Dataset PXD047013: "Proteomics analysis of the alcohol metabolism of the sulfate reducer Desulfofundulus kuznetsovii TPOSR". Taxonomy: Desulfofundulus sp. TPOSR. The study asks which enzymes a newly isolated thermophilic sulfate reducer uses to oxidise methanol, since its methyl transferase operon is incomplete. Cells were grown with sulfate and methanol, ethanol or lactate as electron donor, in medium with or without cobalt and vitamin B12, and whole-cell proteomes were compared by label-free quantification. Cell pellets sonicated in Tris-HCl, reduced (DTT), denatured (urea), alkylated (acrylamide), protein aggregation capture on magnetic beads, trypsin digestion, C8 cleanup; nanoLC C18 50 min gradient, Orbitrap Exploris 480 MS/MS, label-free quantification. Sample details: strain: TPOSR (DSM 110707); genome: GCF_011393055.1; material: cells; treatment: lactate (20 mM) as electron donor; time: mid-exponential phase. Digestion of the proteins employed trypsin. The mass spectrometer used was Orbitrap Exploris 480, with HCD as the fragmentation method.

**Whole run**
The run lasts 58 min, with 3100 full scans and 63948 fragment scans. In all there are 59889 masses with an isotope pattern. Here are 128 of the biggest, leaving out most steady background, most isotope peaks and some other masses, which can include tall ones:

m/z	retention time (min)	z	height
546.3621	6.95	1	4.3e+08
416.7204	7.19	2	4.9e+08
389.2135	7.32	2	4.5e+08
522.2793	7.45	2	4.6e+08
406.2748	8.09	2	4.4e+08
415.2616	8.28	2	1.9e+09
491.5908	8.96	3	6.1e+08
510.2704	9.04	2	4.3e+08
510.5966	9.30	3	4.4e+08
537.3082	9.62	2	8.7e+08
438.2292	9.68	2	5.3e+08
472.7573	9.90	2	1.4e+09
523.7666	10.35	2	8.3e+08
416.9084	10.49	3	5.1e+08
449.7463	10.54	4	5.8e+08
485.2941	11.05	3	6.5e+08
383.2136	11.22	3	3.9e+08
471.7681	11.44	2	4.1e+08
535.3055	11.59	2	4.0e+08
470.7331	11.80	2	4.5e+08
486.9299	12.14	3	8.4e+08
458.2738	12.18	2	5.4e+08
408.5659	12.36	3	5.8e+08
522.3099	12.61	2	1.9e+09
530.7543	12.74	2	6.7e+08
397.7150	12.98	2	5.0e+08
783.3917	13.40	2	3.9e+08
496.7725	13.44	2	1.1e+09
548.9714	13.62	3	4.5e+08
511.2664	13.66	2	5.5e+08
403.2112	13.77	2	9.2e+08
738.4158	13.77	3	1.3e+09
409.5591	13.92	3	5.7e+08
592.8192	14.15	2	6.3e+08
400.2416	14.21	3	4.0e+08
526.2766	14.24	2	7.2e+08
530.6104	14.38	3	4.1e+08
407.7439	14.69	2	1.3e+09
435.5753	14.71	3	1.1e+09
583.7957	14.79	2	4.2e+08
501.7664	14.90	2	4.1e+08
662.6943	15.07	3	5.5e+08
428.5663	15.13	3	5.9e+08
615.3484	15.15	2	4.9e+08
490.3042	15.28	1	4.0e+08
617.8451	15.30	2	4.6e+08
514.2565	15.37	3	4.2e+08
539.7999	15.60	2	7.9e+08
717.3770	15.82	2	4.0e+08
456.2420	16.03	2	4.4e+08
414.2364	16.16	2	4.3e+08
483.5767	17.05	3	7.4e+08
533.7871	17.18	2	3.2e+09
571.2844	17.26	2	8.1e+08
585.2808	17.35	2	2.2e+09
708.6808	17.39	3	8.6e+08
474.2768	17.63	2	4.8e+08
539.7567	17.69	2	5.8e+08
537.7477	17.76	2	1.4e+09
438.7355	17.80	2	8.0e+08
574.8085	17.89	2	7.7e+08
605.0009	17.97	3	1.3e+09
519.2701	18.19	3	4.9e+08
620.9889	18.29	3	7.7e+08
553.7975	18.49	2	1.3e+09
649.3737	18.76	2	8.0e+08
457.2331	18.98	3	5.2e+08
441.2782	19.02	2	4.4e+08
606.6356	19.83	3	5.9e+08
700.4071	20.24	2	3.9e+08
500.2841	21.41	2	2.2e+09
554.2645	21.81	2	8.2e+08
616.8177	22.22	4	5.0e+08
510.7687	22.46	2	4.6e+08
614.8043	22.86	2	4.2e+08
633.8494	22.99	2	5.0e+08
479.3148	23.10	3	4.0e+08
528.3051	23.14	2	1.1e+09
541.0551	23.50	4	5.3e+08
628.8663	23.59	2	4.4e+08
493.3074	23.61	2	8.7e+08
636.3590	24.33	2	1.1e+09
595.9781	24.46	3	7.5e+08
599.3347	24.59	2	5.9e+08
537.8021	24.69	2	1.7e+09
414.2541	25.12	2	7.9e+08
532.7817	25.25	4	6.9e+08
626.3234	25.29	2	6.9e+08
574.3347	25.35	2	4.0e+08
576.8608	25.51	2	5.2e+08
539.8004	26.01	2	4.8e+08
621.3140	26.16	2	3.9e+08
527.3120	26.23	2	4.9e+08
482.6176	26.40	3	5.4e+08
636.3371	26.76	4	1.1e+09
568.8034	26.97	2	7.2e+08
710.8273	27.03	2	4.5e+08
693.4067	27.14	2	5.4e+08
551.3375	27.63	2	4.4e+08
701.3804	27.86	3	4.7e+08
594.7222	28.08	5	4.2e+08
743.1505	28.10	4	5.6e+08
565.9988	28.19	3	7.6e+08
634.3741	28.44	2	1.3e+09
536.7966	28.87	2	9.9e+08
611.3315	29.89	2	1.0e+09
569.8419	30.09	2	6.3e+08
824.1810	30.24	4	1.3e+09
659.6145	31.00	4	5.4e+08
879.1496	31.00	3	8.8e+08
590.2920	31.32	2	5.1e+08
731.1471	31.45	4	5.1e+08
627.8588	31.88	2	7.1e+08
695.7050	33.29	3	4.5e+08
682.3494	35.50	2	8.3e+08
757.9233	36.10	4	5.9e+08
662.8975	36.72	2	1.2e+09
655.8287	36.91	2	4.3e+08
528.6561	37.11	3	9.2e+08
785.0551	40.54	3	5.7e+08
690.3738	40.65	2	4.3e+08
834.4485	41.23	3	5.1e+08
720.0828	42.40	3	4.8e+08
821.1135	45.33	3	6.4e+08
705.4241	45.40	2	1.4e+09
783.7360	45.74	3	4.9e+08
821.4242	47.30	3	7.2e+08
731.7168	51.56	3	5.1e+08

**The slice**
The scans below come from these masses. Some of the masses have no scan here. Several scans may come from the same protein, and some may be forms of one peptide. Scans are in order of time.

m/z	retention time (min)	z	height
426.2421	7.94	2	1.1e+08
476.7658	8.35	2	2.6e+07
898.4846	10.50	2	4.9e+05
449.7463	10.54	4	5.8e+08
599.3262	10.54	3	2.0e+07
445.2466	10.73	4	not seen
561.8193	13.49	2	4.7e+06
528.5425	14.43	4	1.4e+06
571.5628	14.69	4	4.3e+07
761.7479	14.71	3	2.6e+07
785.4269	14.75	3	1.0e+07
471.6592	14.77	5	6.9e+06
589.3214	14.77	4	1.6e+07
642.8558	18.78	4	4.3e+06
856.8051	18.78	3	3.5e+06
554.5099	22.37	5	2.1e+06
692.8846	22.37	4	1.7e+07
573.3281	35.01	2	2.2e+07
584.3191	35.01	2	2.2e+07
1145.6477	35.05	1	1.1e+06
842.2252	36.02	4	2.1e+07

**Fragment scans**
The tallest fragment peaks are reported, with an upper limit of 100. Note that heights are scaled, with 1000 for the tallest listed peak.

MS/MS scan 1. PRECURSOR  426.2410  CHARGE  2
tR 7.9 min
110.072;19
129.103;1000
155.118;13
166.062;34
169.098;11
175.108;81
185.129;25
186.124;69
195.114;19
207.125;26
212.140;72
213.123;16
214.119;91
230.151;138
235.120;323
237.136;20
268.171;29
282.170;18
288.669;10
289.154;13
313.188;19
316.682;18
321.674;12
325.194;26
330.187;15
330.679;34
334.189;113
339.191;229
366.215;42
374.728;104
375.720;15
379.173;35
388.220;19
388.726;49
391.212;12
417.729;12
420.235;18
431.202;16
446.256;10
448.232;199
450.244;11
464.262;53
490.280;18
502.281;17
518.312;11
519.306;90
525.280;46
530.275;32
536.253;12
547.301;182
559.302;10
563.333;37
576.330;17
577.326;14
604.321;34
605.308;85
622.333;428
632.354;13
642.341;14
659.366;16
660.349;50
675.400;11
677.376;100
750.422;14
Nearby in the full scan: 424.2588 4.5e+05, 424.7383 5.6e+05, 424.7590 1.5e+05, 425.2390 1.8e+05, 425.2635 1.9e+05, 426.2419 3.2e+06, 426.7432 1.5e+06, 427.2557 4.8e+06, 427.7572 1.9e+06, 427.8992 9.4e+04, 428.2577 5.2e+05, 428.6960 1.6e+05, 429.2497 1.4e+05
Peptide candidates:
* TKPHVNVG (prob. 0.99)
Protein: Elongation factor Tu (tuf, A0A1M6M036, Desulfofundulus thermosubterraneus)
Annotation: y2+ = 175.11 | y3+ = 289.15 | y4+ = 388.22 | y5+ = 525.28 | y6+ = 622.33 | y7+ = 750.42 | y7++ = 375.72 | b2+ = 230.15 | b4+ = 464.26 | b5+ = 563.33 | b5++ = 282.17 | b6+ = 677.38 | b6++ = 339.19 | b7++ = 388.73 | y6-NH3+ = 605.31 | b2-H2O+ = 212.14 | b2-NH3+ = 213.12 | b4-H2O+ = 446.26 | b6-H2O+ = 659.37 | b6-NH3+ = 660.35 | b6-H2O++ = 330.19 | b6-NH3++ = 330.68 | parent-NH3++ = 417.73 | VNV internal = 313.19 | PHV internal = 334.19 | PHVN internal = 448.23 | HVNV internal = 450.24 | PHVNV internal = 547.30 | Imm-H = 110.07

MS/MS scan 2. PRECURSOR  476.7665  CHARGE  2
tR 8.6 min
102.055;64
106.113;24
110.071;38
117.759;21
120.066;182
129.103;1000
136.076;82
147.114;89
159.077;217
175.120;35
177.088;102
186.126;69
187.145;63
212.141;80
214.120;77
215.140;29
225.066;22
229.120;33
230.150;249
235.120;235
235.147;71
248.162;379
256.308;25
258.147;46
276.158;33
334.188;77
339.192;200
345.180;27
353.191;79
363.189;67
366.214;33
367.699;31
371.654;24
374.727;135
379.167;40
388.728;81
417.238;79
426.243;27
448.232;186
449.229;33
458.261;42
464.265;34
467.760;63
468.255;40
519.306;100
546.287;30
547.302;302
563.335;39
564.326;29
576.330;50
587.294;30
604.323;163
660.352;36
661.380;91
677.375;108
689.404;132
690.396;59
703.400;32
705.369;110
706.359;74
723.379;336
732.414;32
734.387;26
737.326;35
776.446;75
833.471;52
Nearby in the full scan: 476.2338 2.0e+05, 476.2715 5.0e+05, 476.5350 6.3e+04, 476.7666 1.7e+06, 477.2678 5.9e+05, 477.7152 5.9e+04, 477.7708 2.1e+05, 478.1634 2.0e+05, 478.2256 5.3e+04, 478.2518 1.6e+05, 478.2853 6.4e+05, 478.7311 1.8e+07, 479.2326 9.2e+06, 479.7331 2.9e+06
Against scan 1, this peptide measures about 101.05 Da heavier. Recurring here: that scan's b2+, b4+, b5+, b6+, b6++ and b7++. Shifted by that mass, divided by the ion's charge: that scan's y2+ to 276.16 (y3+ here), y6+ to 723.38 (y7+ here), y7++ to 426.24 (y8++ here).
Peptide candidates:
* TKPHVNVGT (prob. 0.99)
Protein: Elongation factor Tu (tuf, A0A1M6M036, Desulfofundulus thermosubterraneus)
Annotation: y1+ = 120.07 | y2+ = 177.09 | y3+ = 276.16 | y7+ = 723.38 | y8++ = 426.24 | b2+ = 230.15 | b4+ = 464.27 | b5+ = 563.34 | b6+ = 677.38 | b6++ = 339.19 | b7+ = 776.45 | b7++ = 388.73 | b8+ = 833.47 | b8++ = 417.24 | y1-H2O+ = 102.06 | y2-H2O+ = 159.08 | y3-H2O+ = 258.15 | y7-H2O+ = 705.37 | y7-NH3+ = 706.36 | y7-H2O++ = 353.19 | b2-H2O+ = 212.14 | b6-NH3+ = 660.35 | parent-H2O++ = 467.76 | parent-NH3++ = 468.26 | PHV internal = 334.19 | PHVN internal = 448.23 | PHVNV internal = 547.30 | PHVNVG internal = 604.32 | Imm-H = 110.07

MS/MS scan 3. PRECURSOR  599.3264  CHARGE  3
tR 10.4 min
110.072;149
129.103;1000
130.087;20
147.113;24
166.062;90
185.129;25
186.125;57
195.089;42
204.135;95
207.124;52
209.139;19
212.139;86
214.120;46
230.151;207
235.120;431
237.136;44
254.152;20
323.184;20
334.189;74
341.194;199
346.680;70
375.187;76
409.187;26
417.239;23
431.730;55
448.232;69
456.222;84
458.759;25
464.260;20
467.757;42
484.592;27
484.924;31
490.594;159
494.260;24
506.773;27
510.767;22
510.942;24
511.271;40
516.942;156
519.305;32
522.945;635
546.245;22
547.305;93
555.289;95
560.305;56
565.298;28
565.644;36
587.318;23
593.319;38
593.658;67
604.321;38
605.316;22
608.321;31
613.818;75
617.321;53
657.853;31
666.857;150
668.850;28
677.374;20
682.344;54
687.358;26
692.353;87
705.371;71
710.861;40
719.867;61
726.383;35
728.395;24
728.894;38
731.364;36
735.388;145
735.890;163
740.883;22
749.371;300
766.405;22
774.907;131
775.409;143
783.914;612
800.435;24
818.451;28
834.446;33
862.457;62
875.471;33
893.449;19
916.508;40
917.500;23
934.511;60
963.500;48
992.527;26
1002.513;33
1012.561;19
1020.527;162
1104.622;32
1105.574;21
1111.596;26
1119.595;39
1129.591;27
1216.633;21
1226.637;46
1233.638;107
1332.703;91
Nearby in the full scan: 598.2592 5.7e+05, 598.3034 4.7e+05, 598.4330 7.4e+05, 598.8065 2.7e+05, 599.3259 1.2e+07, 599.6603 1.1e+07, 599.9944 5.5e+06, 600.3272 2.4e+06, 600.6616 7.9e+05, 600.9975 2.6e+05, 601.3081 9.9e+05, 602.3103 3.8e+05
Compared with scan 2, this peptide measures about 843.44 Da heavier. Shared peaks include that scan's b2+, b4+, b6+ and b8++. Moved by the same mass: scan 2's y1+ to 963.50 (y9+ here), y2+ to 1020.53 (y10+ here), y3+ to 1119.60 (y11+ here).
Peptide candidates:
* TKPHVNVGTIGHVDHGK (prob. 0.99)
Protein: Elongation factor Tu (tuf, A0A1M6M036, Desulfofundulus thermosubterraneus)
Annotation: y1+ = 147.11 | y2+ = 204.14 | y3+ = 341.19 | y4+ = 456.22 | y5+ = 555.29 | y6+ = 692.35 | y6++ = 346.68 | y7+ = 749.37 | y7++ = 375.19 | y8+ = 862.46 | y8++ = 431.73 | y9+ = 963.50 | y10+ = 1020.53 | y10++ = 510.77 | y11+ = 1119.60 | y11++ = 560.31 | y12+ = 1233.64 | y12++ = 617.32 | y13+ = 1332.70 | y13++ = 666.86 | y14++ = 735.39 | y14+++ = 490.59 | y15++ = 783.91 | y15+++ = 522.95 | y16+++ = 565.64 | b2+ = 230.15 | b4+ = 464.26 | b6+ = 677.37 | b8++ = 417.24 | b9+ = 934.51 | b9++ = 467.76 | b11+ = 1104.62 | b14++ = 728.40 | y1-H2O+ = 129.10 | y1-NH3+ = 130.09 | y2-H2O+ = 186.13 | y3-H2O+ = 323.18 | y7-H2O+ = 731.36 | y10-H2O+ = 1002.51 | y12-H2O++ = 608.32 | y13-H2O++ = 657.85 | y14-H2O++ = 726.38 | y15-H2O++ = 774.91 | y15-NH3++ = 775.41 | b2-H2O+ = 212.14 | b9-H2O+ = 916.51 | b9-NH3+ = 917.50 | b9-H2O++ = 458.76 | parent-H2O+++ = 593.32 | parent-NH3+++ = 593.66 | GH internal = 195.09 | PH-CO internal = 207.12 | HV-CO internal = 209.14 | VN internal = 214.12 | PH internal = 235.12 | HV internal = 237.14 | PHV internal = 334.19 | GHVD internal = 409.19 | PHVN internal = 448.23 | PHVNV internal = 547.31 | PHVNVG internal = 604.32 | Imm-H = 110.07 | b14++ iso1 = 728.89 | y14++ iso1 = 735.89

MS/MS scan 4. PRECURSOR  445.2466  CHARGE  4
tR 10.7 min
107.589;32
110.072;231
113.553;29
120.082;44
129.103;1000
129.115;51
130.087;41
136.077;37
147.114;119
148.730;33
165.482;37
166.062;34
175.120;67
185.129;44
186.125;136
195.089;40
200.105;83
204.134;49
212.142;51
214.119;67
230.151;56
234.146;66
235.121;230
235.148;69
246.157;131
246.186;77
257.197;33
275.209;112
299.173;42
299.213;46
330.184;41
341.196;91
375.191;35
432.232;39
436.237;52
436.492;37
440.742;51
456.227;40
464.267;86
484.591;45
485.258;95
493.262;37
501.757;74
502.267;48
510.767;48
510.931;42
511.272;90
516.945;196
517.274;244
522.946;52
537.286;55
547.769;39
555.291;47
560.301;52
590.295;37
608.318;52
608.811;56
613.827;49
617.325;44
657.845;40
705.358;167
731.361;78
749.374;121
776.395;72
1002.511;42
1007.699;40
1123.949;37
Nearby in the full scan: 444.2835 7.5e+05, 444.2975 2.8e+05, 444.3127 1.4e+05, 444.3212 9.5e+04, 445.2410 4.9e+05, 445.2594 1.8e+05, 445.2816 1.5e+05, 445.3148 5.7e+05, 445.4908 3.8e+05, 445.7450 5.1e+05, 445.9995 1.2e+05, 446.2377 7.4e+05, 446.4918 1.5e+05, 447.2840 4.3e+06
Peptide candidates: no peptide assigned

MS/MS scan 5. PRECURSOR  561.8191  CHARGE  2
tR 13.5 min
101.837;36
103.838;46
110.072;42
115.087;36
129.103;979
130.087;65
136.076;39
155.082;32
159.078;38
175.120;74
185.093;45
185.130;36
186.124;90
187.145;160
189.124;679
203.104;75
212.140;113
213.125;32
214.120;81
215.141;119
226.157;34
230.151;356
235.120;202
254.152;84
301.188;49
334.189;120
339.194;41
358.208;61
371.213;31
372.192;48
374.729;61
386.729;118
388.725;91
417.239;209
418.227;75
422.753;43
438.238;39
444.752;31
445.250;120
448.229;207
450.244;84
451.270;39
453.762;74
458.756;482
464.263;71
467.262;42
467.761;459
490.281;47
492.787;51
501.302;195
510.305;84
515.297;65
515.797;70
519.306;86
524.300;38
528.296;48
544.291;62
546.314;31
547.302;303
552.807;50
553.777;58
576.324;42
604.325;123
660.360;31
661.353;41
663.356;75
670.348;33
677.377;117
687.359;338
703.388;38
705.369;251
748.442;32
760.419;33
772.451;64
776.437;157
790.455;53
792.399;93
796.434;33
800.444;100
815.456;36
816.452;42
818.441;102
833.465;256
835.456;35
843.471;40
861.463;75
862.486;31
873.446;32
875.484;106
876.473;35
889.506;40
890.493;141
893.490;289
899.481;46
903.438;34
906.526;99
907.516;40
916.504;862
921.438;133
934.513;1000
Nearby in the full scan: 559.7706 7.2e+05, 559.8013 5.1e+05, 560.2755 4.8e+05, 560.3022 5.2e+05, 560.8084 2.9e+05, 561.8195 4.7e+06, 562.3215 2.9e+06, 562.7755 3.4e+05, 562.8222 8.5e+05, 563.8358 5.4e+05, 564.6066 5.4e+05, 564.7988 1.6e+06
Against scan 2, the neutral mass is about 170.11 Da heavier. Recurring here: scan 2's b2+, b4+, b6+, b6++, b7+, b7++, b8+ and b8++. Shifted by that mass: that scan's y7+ to 893.49 (y9+ here).
Peptide candidates:
* TKPHVNVGTIG (prob. 0.99)
Protein: Elongation factor Tu (tuf, A0A1M6M036, Desulfofundulus thermosubterraneus)
Annotation: y2+ = 189.12 | y8+ = 796.43 | y9+ = 893.49 | b2+ = 230.15 | b4+ = 464.26 | b6+ = 677.38 | b6++ = 339.19 | b7+ = 776.44 | b7++ = 388.73 | b8+ = 833.47 | b8++ = 417.24 | b9+ = 934.51 | b9++ = 467.76 | b10++ = 524.30 | y9-H2O+ = 875.48 | y9-H2O++ = 438.24 | b2-H2O+ = 212.14 | b2-NH3+ = 213.13 | b8-H2O+ = 815.46 | b9-H2O+ = 916.50 | b9-H2O++ = 458.76 | b10-H2O++ = 515.30 | parent-H2O++ = 552.81 | GT internal = 159.08 | VN-CO internal = 186.12 | TI-CO internal = 187.15 | VN internal = 214.12 | TI internal = 215.14 | KP internal = 226.16 | PH internal = 235.12 | PHV internal = 334.19 | NVGT internal = 372.19 | PHVN internal = 448.23 | HVNV internal = 450.24 | PHVNV internal = 547.30 | PHVNVG internal = 604.33 | Imm-H = 110.07 | b10-H2O++ iso1 = 515.80

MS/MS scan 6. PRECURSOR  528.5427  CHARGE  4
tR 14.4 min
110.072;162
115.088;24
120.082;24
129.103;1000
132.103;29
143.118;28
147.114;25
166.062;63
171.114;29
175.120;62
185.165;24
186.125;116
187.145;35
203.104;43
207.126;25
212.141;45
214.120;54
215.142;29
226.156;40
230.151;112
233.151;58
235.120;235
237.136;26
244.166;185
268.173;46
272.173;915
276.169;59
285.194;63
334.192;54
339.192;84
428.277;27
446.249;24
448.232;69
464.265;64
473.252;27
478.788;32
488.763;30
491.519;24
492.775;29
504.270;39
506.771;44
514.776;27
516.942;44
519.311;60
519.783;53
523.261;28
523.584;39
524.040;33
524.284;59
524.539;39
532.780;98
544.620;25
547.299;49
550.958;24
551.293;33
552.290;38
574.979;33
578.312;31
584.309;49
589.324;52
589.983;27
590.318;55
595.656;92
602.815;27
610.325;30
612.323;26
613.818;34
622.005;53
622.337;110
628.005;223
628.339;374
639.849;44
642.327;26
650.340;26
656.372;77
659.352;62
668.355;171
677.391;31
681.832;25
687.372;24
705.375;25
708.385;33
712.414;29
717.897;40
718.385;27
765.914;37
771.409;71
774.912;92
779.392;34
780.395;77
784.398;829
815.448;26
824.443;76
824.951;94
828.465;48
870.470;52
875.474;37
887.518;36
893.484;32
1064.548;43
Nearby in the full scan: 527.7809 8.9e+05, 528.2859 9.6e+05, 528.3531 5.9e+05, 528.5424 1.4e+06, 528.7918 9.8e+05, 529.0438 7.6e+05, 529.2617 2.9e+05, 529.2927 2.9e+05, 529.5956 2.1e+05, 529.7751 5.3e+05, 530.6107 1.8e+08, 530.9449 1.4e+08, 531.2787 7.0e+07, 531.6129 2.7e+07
Compared with scan 3, the neutral mass is about 315.18 Da heavier. Shared peaks include scan 3's b2+ and b4+. Shifted by that mass, divided by the ion's charge: that scan's y2+ to 519.31 (y5+ here), y3+ to 656.37 (y6+ here), y4+ to 771.41 (y7+ here), y5+ to 870.47 (y8+ here), y6++ to 504.27 (y9++ here).
Peptide candidates:
* TKPHVNVGTIGHVDHGKTTL (prob. 0.99)
Protein: Elongation factor Tu (tuf, A0A1M6M036, Desulfofundulus thermosubterraneus)
Annotation: y1+ = 132.10 | y2+ = 233.15 | y3+ = 334.19 | y5+ = 519.31 | y6+ = 656.37 | y7+ = 771.41 | y8+ = 870.47 | y9++ = 504.27 | y10+ = 1064.55 | y10++ = 532.78 | y11++ = 589.32 | y12++ = 639.85 | y13++ = 668.36 | y14++ = 717.90 | y15++ = 774.91 | y15+++ = 516.94 | y16++ = 824.44 | y17+++ = 595.66 | y18+++ = 628.01 | b2+ = 230.15 | b4+ = 464.27 | b6++ = 339.19 | y2-H2O+ = 215.14 | y15-H2O++ = 765.91 | b2-H2O+ = 212.14 | b4-H2O+ = 446.25 | b6-H2O+ = 659.35 | b8-H2O+ = 815.45 | parent-H2O++++ = 524.04 | parent-NH3++++ = 524.28 | PHVN internal = 448.23 | PHVNV internal = 547.30 | Imm-H = 110.07 | parent-NH3++++ iso1 = 524.54 | y18+++ iso1 = 628.34 | y16++ iso1 = 824.95

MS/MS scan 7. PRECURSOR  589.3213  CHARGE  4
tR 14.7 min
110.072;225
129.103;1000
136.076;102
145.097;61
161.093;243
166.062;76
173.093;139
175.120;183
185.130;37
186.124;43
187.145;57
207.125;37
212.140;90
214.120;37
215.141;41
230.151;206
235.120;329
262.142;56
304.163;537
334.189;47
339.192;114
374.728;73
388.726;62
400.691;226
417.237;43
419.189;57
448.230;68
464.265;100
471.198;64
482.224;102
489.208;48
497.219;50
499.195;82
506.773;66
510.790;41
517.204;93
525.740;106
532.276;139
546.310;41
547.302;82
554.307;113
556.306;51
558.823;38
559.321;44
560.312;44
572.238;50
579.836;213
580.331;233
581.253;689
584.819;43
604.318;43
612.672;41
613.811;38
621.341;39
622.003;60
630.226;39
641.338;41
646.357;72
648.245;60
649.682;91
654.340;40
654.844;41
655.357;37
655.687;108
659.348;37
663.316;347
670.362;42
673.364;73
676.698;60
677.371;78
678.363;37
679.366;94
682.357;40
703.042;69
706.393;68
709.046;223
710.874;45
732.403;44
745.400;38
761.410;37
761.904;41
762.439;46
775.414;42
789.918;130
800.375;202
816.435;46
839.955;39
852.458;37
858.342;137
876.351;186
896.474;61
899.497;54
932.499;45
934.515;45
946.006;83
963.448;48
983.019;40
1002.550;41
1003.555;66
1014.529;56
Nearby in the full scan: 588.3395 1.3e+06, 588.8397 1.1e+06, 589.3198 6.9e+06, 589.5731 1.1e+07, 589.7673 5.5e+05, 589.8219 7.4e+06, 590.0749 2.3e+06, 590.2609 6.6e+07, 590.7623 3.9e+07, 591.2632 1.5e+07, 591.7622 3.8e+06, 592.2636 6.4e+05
Compared with scan 6, this peptide measures about 243.11 Da heavier. The peaks in common include scan 6's b2+, b4+ and b6++. Shifted by that mass, divided by the ion's charge: scan 6's y5+ to 762.44 (y8+ here), y6+ to 899.50 (y9+ here), y7+ to 1014.53 (y10+ here), y10++ to 654.34 (y13++ here), y12++ to 761.41 (y15++ here).
Peptide candidates:
* TKPHVNVGTIGHVDHGKTTLTAA (prob. 0.99)
Protein: Elongation factor Tu (tuf, A0A1M6M036, Desulfofundulus thermosubterraneus)
Annotation: y2+ = 161.09 | y3+ = 262.14 | y8+ = 762.44 | y9+ = 899.50 | y10+ = 1014.53 | y13++ = 654.34 | y15++ = 761.41 | y16++ = 789.92 | y18++ = 896.47 | y19++ = 946.01 | y20+++ = 676.70 | y21+++ = 709.05 | b2+ = 230.15 | b4+ = 464.27 | b6+ = 677.37 | b6++ = 339.19 | b7++ = 388.73 | b8++ = 417.24 | b9+ = 934.52 | b12++ = 621.34 | b2-H2O+ = 212.14 | b5-NH3+ = 546.31 | b8-NH3+ = 816.44 | parent-H2O++++ = 584.82 | PHV internal = 334.19 | PHVN internal = 448.23 | PHVNV internal = 547.30 | PHVNVG internal = 604.32 | Imm-H = 110.07 | y13++ iso1 = 654.84

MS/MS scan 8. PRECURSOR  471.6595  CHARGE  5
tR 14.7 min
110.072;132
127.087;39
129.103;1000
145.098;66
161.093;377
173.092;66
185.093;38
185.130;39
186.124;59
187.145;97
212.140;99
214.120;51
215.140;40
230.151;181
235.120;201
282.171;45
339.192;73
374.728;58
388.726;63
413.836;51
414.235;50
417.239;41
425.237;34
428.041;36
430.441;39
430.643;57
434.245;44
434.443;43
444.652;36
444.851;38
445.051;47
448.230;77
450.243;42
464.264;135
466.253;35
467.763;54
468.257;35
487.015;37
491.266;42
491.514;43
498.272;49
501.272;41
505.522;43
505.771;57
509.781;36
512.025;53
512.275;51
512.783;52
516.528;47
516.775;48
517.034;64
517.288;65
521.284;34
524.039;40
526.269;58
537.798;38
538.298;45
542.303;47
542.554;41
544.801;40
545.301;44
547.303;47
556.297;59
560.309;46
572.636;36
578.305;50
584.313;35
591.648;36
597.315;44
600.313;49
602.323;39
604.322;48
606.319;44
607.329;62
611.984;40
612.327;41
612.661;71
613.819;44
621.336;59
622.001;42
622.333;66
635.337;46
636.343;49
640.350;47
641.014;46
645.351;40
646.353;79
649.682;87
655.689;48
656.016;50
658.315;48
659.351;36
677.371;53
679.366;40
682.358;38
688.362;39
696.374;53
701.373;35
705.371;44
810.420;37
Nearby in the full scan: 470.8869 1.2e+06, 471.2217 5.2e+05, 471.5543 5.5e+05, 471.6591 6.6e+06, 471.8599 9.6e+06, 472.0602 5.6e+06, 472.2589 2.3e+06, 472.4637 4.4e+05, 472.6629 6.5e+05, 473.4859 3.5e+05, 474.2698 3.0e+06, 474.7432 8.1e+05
Same neutral mass as scan 7, at another charge and at about the same time. The peaks in common include that scan's b2+, b4+, b6+, b6++, b7++, b8++, b12++ and y2+.
Peptide candidates:
* TKPHVNVGTIGHVDHGKTTLTAA (prob. 0.90)
Protein: Elongation factor Tu (tuf, A0A1M6M036, Desulfofundulus thermosubterraneus)
Annotation: y2+ = 161.09 | y9++ = 450.24 | b2+ = 230.15 | b4+ = 464.26 | b5++ = 282.17 | b6+ = 677.37 | b6++ = 339.19 | b7++ = 388.73 | b8++ = 417.24 | b9++ = 467.76 | b12++ = 621.34 | b2-H2O+ = 212.14 | b6-H2O+ = 659.35 | b12-H2O++ = 612.33 | parent-NH3^5 = 468.26 | PHVN internal = 448.23 | PHVNV internal = 547.30 | PHVNVG internal = 604.32 | Imm-H = 110.07

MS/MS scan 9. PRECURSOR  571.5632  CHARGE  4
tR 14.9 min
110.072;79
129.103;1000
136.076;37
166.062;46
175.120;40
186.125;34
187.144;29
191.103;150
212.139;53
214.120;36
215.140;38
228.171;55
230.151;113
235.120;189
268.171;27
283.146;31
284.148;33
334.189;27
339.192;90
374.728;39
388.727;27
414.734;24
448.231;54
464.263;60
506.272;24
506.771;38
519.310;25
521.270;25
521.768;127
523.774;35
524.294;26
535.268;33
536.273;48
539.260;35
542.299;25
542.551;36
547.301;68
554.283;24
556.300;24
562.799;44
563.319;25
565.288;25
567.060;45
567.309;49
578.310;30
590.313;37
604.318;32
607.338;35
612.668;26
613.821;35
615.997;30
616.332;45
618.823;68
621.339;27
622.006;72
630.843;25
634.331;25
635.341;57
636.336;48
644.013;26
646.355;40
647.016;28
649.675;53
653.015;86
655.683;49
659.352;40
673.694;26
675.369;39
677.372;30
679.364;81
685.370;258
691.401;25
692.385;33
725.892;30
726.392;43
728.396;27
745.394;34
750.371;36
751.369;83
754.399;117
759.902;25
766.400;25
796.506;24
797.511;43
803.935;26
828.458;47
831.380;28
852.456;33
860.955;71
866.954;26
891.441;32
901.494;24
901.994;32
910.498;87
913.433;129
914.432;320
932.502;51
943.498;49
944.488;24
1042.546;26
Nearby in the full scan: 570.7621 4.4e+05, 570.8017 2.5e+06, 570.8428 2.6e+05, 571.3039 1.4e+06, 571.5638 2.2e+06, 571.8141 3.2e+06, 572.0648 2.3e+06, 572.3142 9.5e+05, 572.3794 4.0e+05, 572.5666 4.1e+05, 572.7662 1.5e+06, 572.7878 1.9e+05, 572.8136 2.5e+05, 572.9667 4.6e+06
Against scan 7, the neutral mass is about 71.03 Da lighter. Shared peaks include that scan's b2+, b4+, b6+, b6++, b7++ and b12++. Moved by the same mass, divided by the ion's charge: that scan's y3+ to 191.10 (y2+ here), y8+ to 691.40 (y7+ here), y9+ to 828.46 (y8+ here), y10+ to 943.50 (y9+ here), y13++ to 618.82 (y12++ here).
Peptide candidates:
* TKPHVNVGTIGHVDHGKTTLTA (prob. 0.99)
Protein: Elongation factor Tu (tuf, A0A1M6M036, Desulfofundulus thermosubterraneus)
Annotation: y2+ = 191.10 | y7+ = 691.40 | y8+ = 828.46 | y8++ = 414.73 | y9+ = 943.50 | y10+ = 1042.55 | y11++ = 590.31 | y12++ = 618.82 | y13++ = 675.37 | y14++ = 725.89 | y15++ = 754.40 | y16++ = 803.94 | y17++ = 860.96 | y18++ = 910.50 | y18+++ = 607.34 | y19+++ = 653.02 | y20+++ = 685.37 | b2+ = 230.15 | b4+ = 464.26 | b6+ = 677.37 | b6++ = 339.19 | b7++ = 388.73 | b10++ = 524.29 | b12++ = 621.34 | b14++ = 728.40 | y15-H2O++ = 745.39 | y17-NH3++ = 852.46 | y18-H2O++ = 901.49 | b2-H2O+ = 212.14 | b6-H2O+ = 659.35 | parent-H2O++++ = 567.06 | parent-NH3++++ = 567.31 | PHV internal = 334.19 | PHVN internal = 448.23 | PHVNV internal = 547.30 | PHVNVG internal = 604.32 | Imm-H = 110.07 | y14++ iso1 = 726.39 | y18-H2O++ iso1 = 901.99

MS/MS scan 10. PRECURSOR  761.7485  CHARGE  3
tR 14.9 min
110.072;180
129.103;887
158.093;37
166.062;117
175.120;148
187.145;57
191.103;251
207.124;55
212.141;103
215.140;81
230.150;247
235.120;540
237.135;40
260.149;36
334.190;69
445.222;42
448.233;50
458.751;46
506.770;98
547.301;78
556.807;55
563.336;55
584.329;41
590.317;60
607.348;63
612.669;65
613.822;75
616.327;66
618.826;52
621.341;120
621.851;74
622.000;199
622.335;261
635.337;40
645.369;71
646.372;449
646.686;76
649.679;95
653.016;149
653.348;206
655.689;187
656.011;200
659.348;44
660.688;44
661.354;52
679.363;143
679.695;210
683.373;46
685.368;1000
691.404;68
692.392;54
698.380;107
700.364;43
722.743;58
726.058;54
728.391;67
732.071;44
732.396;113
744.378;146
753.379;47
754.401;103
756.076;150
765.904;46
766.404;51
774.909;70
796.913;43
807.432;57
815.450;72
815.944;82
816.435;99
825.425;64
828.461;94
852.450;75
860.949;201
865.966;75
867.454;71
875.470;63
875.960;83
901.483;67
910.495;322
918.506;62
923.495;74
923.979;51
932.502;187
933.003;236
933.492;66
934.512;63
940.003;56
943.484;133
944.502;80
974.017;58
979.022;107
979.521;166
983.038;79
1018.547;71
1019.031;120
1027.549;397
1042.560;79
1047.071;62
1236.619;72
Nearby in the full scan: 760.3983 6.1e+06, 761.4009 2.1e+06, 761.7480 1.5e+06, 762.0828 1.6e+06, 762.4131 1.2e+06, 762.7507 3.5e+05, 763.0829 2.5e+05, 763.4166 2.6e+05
Same neutral mass as scan 9, at another charge and at about the same time. Shared peaks include that scan's y10+, y11++, y12++, y15++, y17++, y18++, y19+++ and y20+++.
Peptide candidates:
* TKPHVNVGTIGHVDHGKTTLTA (prob. 0.99)
Protein: Elongation factor Tu (tuf, A0A1M6M036, Desulfofundulus thermosubterraneus)
Annotation: y2+ = 191.10 | y7+ = 691.40 | y8+ = 828.46 | y9+ = 943.48 | y10+ = 1042.56 | y11++ = 590.32 | y12+ = 1236.62 | y12++ = 618.83 | y15++ = 754.40 | y17++ = 860.95 | y18++ = 910.50 | y19++ = 979.02 | y19+++ = 653.02 | y20++ = 1027.55 | y20+++ = 685.37 | b2+ = 230.15 | b5+ = 563.34 | b9+ = 934.51 | b12++ = 621.34 | b14++ = 728.39 | b15++ = 796.91 | b16++ = 825.43 | b18++ = 940.00 | b20++ = 1047.07 | y17-NH3++ = 852.45 | y18-H2O++ = 901.48 | y20-H2O++ = 1018.55 | y20-NH3++ = 1019.03 | b2-H2O+ = 212.14 | b8-H2O+ = 815.45 | b8-NH3+ = 816.44 | b9-H2O++ = 458.75 | parent-NH3+++ = 756.08 | PHV internal = 334.19 | PHVN internal = 448.23 | PHVNV internal = 547.30 | Imm-H = 110.07 | y19+++ iso1 = 653.35 | y19++ iso1 = 979.52

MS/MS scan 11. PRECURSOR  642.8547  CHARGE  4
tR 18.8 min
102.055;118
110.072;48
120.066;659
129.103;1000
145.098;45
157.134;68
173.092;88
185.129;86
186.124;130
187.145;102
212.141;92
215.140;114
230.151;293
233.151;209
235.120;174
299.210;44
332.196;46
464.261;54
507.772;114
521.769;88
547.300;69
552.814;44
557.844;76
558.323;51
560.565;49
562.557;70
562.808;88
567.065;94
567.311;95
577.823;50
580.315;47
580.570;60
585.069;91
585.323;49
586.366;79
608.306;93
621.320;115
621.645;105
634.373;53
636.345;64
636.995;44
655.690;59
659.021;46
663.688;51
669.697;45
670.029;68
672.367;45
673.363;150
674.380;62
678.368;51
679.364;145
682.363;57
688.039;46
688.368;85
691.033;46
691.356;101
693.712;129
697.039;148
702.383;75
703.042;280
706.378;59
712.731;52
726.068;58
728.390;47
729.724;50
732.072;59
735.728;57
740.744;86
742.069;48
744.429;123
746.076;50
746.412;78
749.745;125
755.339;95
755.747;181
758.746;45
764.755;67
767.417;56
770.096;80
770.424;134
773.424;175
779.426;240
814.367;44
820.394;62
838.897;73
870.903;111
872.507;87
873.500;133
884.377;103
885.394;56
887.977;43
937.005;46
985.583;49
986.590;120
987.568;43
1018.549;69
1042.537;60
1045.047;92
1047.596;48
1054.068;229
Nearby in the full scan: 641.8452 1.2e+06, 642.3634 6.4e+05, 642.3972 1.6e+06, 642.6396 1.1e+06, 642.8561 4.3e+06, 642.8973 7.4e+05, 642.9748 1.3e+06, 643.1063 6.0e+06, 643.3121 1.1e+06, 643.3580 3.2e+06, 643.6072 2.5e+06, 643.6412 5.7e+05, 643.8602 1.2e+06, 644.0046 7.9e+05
Compared with scan 8, the neutral mass is about 214.13 Da heavier. Recurring here: scan 8's b2+ and b4+. Moved by the same mass, divided by the ion's charge: that scan's b12++ to 728.39 (b14++ here).
Peptide candidates:
* TKPHVNVGTIGHVDHGKTTLTAAIT (prob. 0.90)
Protein: Elongation factor Tu (tuf, A0A1M6M036, Desulfofundulus thermosubterraneus)
Annotation: y1+ = 120.07 | y2+ = 233.15 | y21+++ = 702.38 | b2+ = 230.15 | b4+ = 464.26 | b10+ = 1047.60 | b11++ = 552.81 | b14++ = 728.39 | b21+++ = 732.07 | b22+++ = 755.75 | b23+++ = 779.43 | y1-H2O+ = 102.06 | y2-H2O+ = 215.14 | y18-H2O++ = 887.98 | b2-H2O+ = 212.14 | a3+ = 299.21 | PHVNV internal = 547.30 | Imm-H = 110.07

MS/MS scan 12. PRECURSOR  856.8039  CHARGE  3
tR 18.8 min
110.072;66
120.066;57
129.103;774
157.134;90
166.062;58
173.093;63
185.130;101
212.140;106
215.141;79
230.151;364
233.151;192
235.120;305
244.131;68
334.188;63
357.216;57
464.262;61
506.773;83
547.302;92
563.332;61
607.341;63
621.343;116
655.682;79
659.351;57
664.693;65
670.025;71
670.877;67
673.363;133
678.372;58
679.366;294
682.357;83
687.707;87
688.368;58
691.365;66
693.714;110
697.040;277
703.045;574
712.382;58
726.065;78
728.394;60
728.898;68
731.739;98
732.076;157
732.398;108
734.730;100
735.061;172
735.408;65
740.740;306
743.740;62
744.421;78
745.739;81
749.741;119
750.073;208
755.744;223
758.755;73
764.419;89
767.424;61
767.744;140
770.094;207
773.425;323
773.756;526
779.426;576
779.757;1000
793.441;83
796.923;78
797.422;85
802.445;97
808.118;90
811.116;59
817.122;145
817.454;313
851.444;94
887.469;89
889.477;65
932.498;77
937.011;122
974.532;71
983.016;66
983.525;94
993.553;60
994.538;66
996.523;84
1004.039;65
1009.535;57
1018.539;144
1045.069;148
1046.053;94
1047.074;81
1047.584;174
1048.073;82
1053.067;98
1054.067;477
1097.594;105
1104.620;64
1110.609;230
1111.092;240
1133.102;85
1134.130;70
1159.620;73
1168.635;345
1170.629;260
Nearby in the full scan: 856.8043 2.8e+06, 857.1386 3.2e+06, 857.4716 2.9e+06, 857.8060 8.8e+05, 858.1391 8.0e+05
Same neutral mass as scan 11, at another charge and at about the same time. Shared peaks include that scan's b2+, b4+, b10+, b14++, y1+ and y2+.
Peptide candidates:
* TKPHVNVGTIGHVDHGKTTLTAAIT (prob. 0.99)
Protein: Elongation factor Tu (tuf, A0A1M6M036, Desulfofundulus thermosubterraneus)
Annotation: y1+ = 120.07 | y2+ = 233.15 | y21++ = 1053.07 | b2+ = 230.15 | b4+ = 464.26 | b5+ = 563.33 | b10+ = 1047.58 | b11+ = 1104.62 | b12++ = 621.34 | b13++ = 670.88 | b14++ = 728.39 | b15++ = 796.92 | b17++ = 889.48 | b20++ = 1047.07 | b21++ = 1097.59 | b22++ = 1133.10 | b23++ = 1168.64 | y2-H2O+ = 215.14 | y4-H2O+ = 357.22 | y20-H2O++ = 994.54 | b2-H2O+ = 212.14 | b23-H2O++ = 1159.62 | Imm-H = 110.07 | b14++ iso1 = 728.90 | b15++ iso1 = 797.42

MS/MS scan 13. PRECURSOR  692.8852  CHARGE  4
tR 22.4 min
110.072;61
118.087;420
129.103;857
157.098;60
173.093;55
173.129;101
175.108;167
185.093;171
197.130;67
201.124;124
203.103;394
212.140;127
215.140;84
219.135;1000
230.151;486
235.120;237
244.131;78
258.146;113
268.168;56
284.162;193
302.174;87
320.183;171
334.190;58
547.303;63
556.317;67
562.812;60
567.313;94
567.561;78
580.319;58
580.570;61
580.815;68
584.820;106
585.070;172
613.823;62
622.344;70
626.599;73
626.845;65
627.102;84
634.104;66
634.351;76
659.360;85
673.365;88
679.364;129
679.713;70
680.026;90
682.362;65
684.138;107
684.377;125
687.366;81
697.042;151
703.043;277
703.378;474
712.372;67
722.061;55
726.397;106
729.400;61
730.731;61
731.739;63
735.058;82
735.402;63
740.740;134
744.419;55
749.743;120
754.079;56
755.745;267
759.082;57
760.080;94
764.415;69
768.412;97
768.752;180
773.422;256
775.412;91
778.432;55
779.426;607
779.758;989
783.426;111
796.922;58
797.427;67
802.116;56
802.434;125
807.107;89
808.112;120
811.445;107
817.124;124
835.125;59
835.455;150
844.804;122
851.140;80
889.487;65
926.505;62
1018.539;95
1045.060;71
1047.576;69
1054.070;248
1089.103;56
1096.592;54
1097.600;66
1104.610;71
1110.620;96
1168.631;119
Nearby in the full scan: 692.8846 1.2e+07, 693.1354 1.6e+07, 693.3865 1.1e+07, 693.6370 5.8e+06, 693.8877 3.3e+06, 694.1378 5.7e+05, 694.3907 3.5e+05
Against scan 12, this peptide measures about 200.12 Da heavier. The peaks in common include that scan's b2+, b11+, b15++, b17++, b21++ and b23++. Shifted by that mass: that scan's y1+ to 320.18 (y3+ here).
Peptide candidates:
* TKPHVNVGTIGHVDHGKTTLTAAITTV (prob. 0.90)
Protein: Elongation factor Tu (tuf, A0A1M6M036, Desulfofundulus thermosubterraneus)
Annotation: y1+ = 118.09 | y2+ = 219.14 | y3+ = 320.18 | y15++ = 764.42 | b2+ = 230.15 | b11+ = 1104.61 | b15++ = 796.92 | b17++ = 889.49 | b21++ = 1097.60 | b22+++ = 755.75 | b23++ = 1168.63 | b23+++ = 779.43 | b24+++ = 817.12 | y2-H2O+ = 201.12 | y3-H2O+ = 302.17 | b2-H2O+ = 212.14 | b6-H2O+ = 659.36 | TAA internal = 244.13 | VGT internal = 258.15 | PHV internal = 334.19 | PHVNV internal = 547.30 | Imm-H = 110.07 | b23+++ iso1 = 779.76 | b15++ iso1 = 797.43

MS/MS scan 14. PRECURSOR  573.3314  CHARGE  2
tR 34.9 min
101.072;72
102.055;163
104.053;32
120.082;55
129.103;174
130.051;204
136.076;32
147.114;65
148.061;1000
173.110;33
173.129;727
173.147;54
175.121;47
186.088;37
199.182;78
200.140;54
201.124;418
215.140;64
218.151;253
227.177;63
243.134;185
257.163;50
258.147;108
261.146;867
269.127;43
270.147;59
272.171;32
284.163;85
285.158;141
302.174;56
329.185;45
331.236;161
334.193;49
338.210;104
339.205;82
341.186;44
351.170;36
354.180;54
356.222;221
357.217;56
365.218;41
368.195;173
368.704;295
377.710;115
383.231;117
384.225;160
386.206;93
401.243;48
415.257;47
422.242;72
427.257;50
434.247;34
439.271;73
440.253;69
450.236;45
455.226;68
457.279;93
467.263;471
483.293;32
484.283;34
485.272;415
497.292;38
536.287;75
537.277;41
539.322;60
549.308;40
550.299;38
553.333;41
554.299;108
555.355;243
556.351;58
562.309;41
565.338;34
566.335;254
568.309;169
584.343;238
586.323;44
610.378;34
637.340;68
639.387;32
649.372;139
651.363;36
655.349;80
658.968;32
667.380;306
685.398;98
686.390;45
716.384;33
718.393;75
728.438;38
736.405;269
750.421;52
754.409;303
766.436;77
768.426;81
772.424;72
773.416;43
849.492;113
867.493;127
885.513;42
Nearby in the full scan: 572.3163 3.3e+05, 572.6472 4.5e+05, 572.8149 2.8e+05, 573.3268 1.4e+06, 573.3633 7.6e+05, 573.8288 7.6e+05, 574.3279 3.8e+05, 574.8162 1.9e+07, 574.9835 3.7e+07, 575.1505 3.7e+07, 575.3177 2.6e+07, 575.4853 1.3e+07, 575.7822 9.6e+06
Peptide candidates:
* TVGAGVVTSIIE (prob. 0.90)
Protein: a variant or close relative of Elongation factor Tu (tuf, A0A1M6M036, Desulfofundulus thermosubterraneus)
Annotation: y1+ = 148.06 | y2+ = 261.15 | y5+ = 562.31 | b2+ = 201.12 | b3+ = 258.15 | b4+ = 329.19 | b5+ = 386.21 | b6+ = 485.27 | b7+ = 584.34 | b8+ = 685.40 | b9+ = 772.42 | b10+ = 885.51 | y1-H2O+ = 130.05 | y2-H2O+ = 243.13 | y3-H2O+ = 356.22 | b5-H2O+ = 368.20 | b6-H2O+ = 467.26 | b7-H2O+ = 566.34 | b8-H2O+ = 667.38 | b9-H2O+ = 754.41 | b10-H2O+ = 867.49 | a2+ = 173.13 | a6+ = 457.28 | a7+ = 556.35 | GAG internal = 186.09 | II-CO internal = 199.18 | II internal = 227.18 | TSI-H2O internal = 284.16 | VGAG internal = 285.16 | TSI internal = 302.17 | GVVT internal = 357.22 | VTSI internal = 401.24 | TSII internal = 415.26 | Imm-E = 102.06

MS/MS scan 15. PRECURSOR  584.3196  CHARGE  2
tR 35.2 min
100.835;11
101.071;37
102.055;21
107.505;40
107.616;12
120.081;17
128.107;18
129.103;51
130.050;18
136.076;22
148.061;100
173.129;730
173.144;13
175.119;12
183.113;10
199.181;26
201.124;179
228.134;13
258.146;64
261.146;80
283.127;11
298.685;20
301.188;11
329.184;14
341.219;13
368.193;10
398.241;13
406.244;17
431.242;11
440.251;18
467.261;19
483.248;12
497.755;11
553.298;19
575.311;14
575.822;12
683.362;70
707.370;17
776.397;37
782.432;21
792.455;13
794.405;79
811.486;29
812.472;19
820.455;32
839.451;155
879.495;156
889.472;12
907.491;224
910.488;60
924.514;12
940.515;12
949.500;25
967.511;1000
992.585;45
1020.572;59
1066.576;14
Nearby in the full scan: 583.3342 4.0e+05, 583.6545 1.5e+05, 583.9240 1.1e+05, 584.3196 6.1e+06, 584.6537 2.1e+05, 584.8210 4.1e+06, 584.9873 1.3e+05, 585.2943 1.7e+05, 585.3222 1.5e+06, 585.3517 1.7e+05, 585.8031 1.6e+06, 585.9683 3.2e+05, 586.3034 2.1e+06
Peptide candidates: not identified

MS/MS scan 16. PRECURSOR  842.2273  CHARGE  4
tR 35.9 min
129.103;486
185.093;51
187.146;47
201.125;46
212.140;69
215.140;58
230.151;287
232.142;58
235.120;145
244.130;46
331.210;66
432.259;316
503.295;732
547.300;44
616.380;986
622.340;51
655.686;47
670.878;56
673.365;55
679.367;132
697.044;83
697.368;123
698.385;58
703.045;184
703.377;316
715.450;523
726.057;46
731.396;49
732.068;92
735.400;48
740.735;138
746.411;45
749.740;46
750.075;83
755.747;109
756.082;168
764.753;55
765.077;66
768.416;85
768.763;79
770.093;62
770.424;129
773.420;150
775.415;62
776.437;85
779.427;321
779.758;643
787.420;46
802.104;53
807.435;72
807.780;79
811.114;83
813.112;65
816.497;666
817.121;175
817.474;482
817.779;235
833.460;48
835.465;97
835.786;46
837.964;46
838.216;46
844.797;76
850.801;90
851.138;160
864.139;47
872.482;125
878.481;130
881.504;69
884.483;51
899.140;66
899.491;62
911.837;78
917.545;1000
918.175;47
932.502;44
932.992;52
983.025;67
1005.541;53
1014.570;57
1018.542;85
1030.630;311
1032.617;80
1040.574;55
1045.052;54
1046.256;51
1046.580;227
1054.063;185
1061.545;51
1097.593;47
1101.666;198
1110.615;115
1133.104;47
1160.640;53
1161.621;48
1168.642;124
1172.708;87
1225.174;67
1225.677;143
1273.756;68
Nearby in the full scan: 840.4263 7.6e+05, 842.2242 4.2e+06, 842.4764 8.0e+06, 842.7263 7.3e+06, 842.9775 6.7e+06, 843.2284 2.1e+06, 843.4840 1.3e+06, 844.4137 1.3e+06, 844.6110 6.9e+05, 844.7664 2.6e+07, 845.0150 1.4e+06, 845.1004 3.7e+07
Peptide candidates:
* TKPHVNVGTIGHVDHGKTTLTAAITTVLAT[+27.9949]VGK (prob. 0.35)
* another sequence or form (prob. 0.65)
Protein: Elongation factor Tu (tuf, A0A1M6M036, Desulfofundulus thermosubterraneus), if the peptide is right
Annotation: y5+ = 503.30 | y6+ = 616.38 | y7+ = 715.45 | y8+ = 816.50 | y9+ = 917.55 | y10+ = 1030.63 | y11+ = 1101.67 | y12+ = 1172.71 | y13+ = 1273.76 | y26+++ = 864.14 | y31+++ = 1046.26 | b2+ = 230.15 | b7+ = 776.44 | b8+ = 833.46 | b13++ = 670.88 | b20+++ = 698.39 | b21++ = 1097.59 | b21+++ = 732.07 | b22++ = 1133.10 | b22+++ = 755.75 | b23++ = 1168.64 | b23+++ = 779.43 | b24++ = 1225.17 | b24+++ = 817.12 | b25+++ = 850.80 | b26+++ = 884.48 | y1-H2O+ = 129.10 | b2-H2O+ = 212.14 | parent-NH3++++ = 837.96 | TAA internal = 244.13 | PHVNV internal = 547.30 | b22+++ iso1 = 756.08 | b23+++ iso1 = 779.76 | parent-NH3++++ iso1 = 838.22 | b25+++ iso1 = 851.14 | b24++ iso1 = 1225.68

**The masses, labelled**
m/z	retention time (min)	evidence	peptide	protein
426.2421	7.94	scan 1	TKPHVNVG	tuf
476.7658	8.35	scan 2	TKPHVNVGT	tuf
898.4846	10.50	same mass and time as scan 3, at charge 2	TKPHVNVGTIGHVDHGK	tuf
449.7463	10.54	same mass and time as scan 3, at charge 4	TKPHVNVGTIGHVDHGK	tuf
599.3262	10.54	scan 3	TKPHVNVGTIGHVDHGK	tuf
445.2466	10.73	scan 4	unassigned	-
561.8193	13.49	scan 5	TKPHVNVGTIG	tuf
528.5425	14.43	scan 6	TKPHVNVGTIGHVDHGKTTL	tuf
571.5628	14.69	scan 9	TKPHVNVGTIGHVDHGKTTLTA	tuf
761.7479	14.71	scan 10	TKPHVNVGTIGHVDHGKTTLTA	tuf
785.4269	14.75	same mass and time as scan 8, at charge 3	TKPHVNVGTIGHVDHGKTTLTAA	tuf
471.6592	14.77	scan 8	TKPHVNVGTIGHVDHGKTTLTAA	tuf
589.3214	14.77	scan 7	TKPHVNVGTIGHVDHGKTTLTAA	tuf
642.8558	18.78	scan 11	TKPHVNVGTIGHVDHGKTTLTAAIT	tuf
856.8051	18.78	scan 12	TKPHVNVGTIGHVDHGKTTLTAAIT	tuf
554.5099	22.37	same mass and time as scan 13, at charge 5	TKPHVNVGTIGHVDHGKTTLTAAITTV	tuf
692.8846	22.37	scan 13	TKPHVNVGTIGHVDHGKTTLTAAITTV	tuf
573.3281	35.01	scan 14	TVGAGVVTSIIE	a variant or close relative of tuf
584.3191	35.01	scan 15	unassigned	-
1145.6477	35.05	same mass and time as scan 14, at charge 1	TVGAGVVTSIIE	a variant or close relative of tuf
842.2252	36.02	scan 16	TKPHVNVGTIGHVDHGKTTLTAAITTVLAT[+27.9949]VGK (only a guess)	tuf, if the peptide is right

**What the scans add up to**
- Scans 1, 2, 3, 5, 6, 7, 8, 9, 10, 11, 12, 13 and 14: 10 peptides of Elongation factor Tu (tuf, A0A1M6M036, Desulfofundulus thermosubterraneus) or of its close relatives. Scan 16 may belong here too.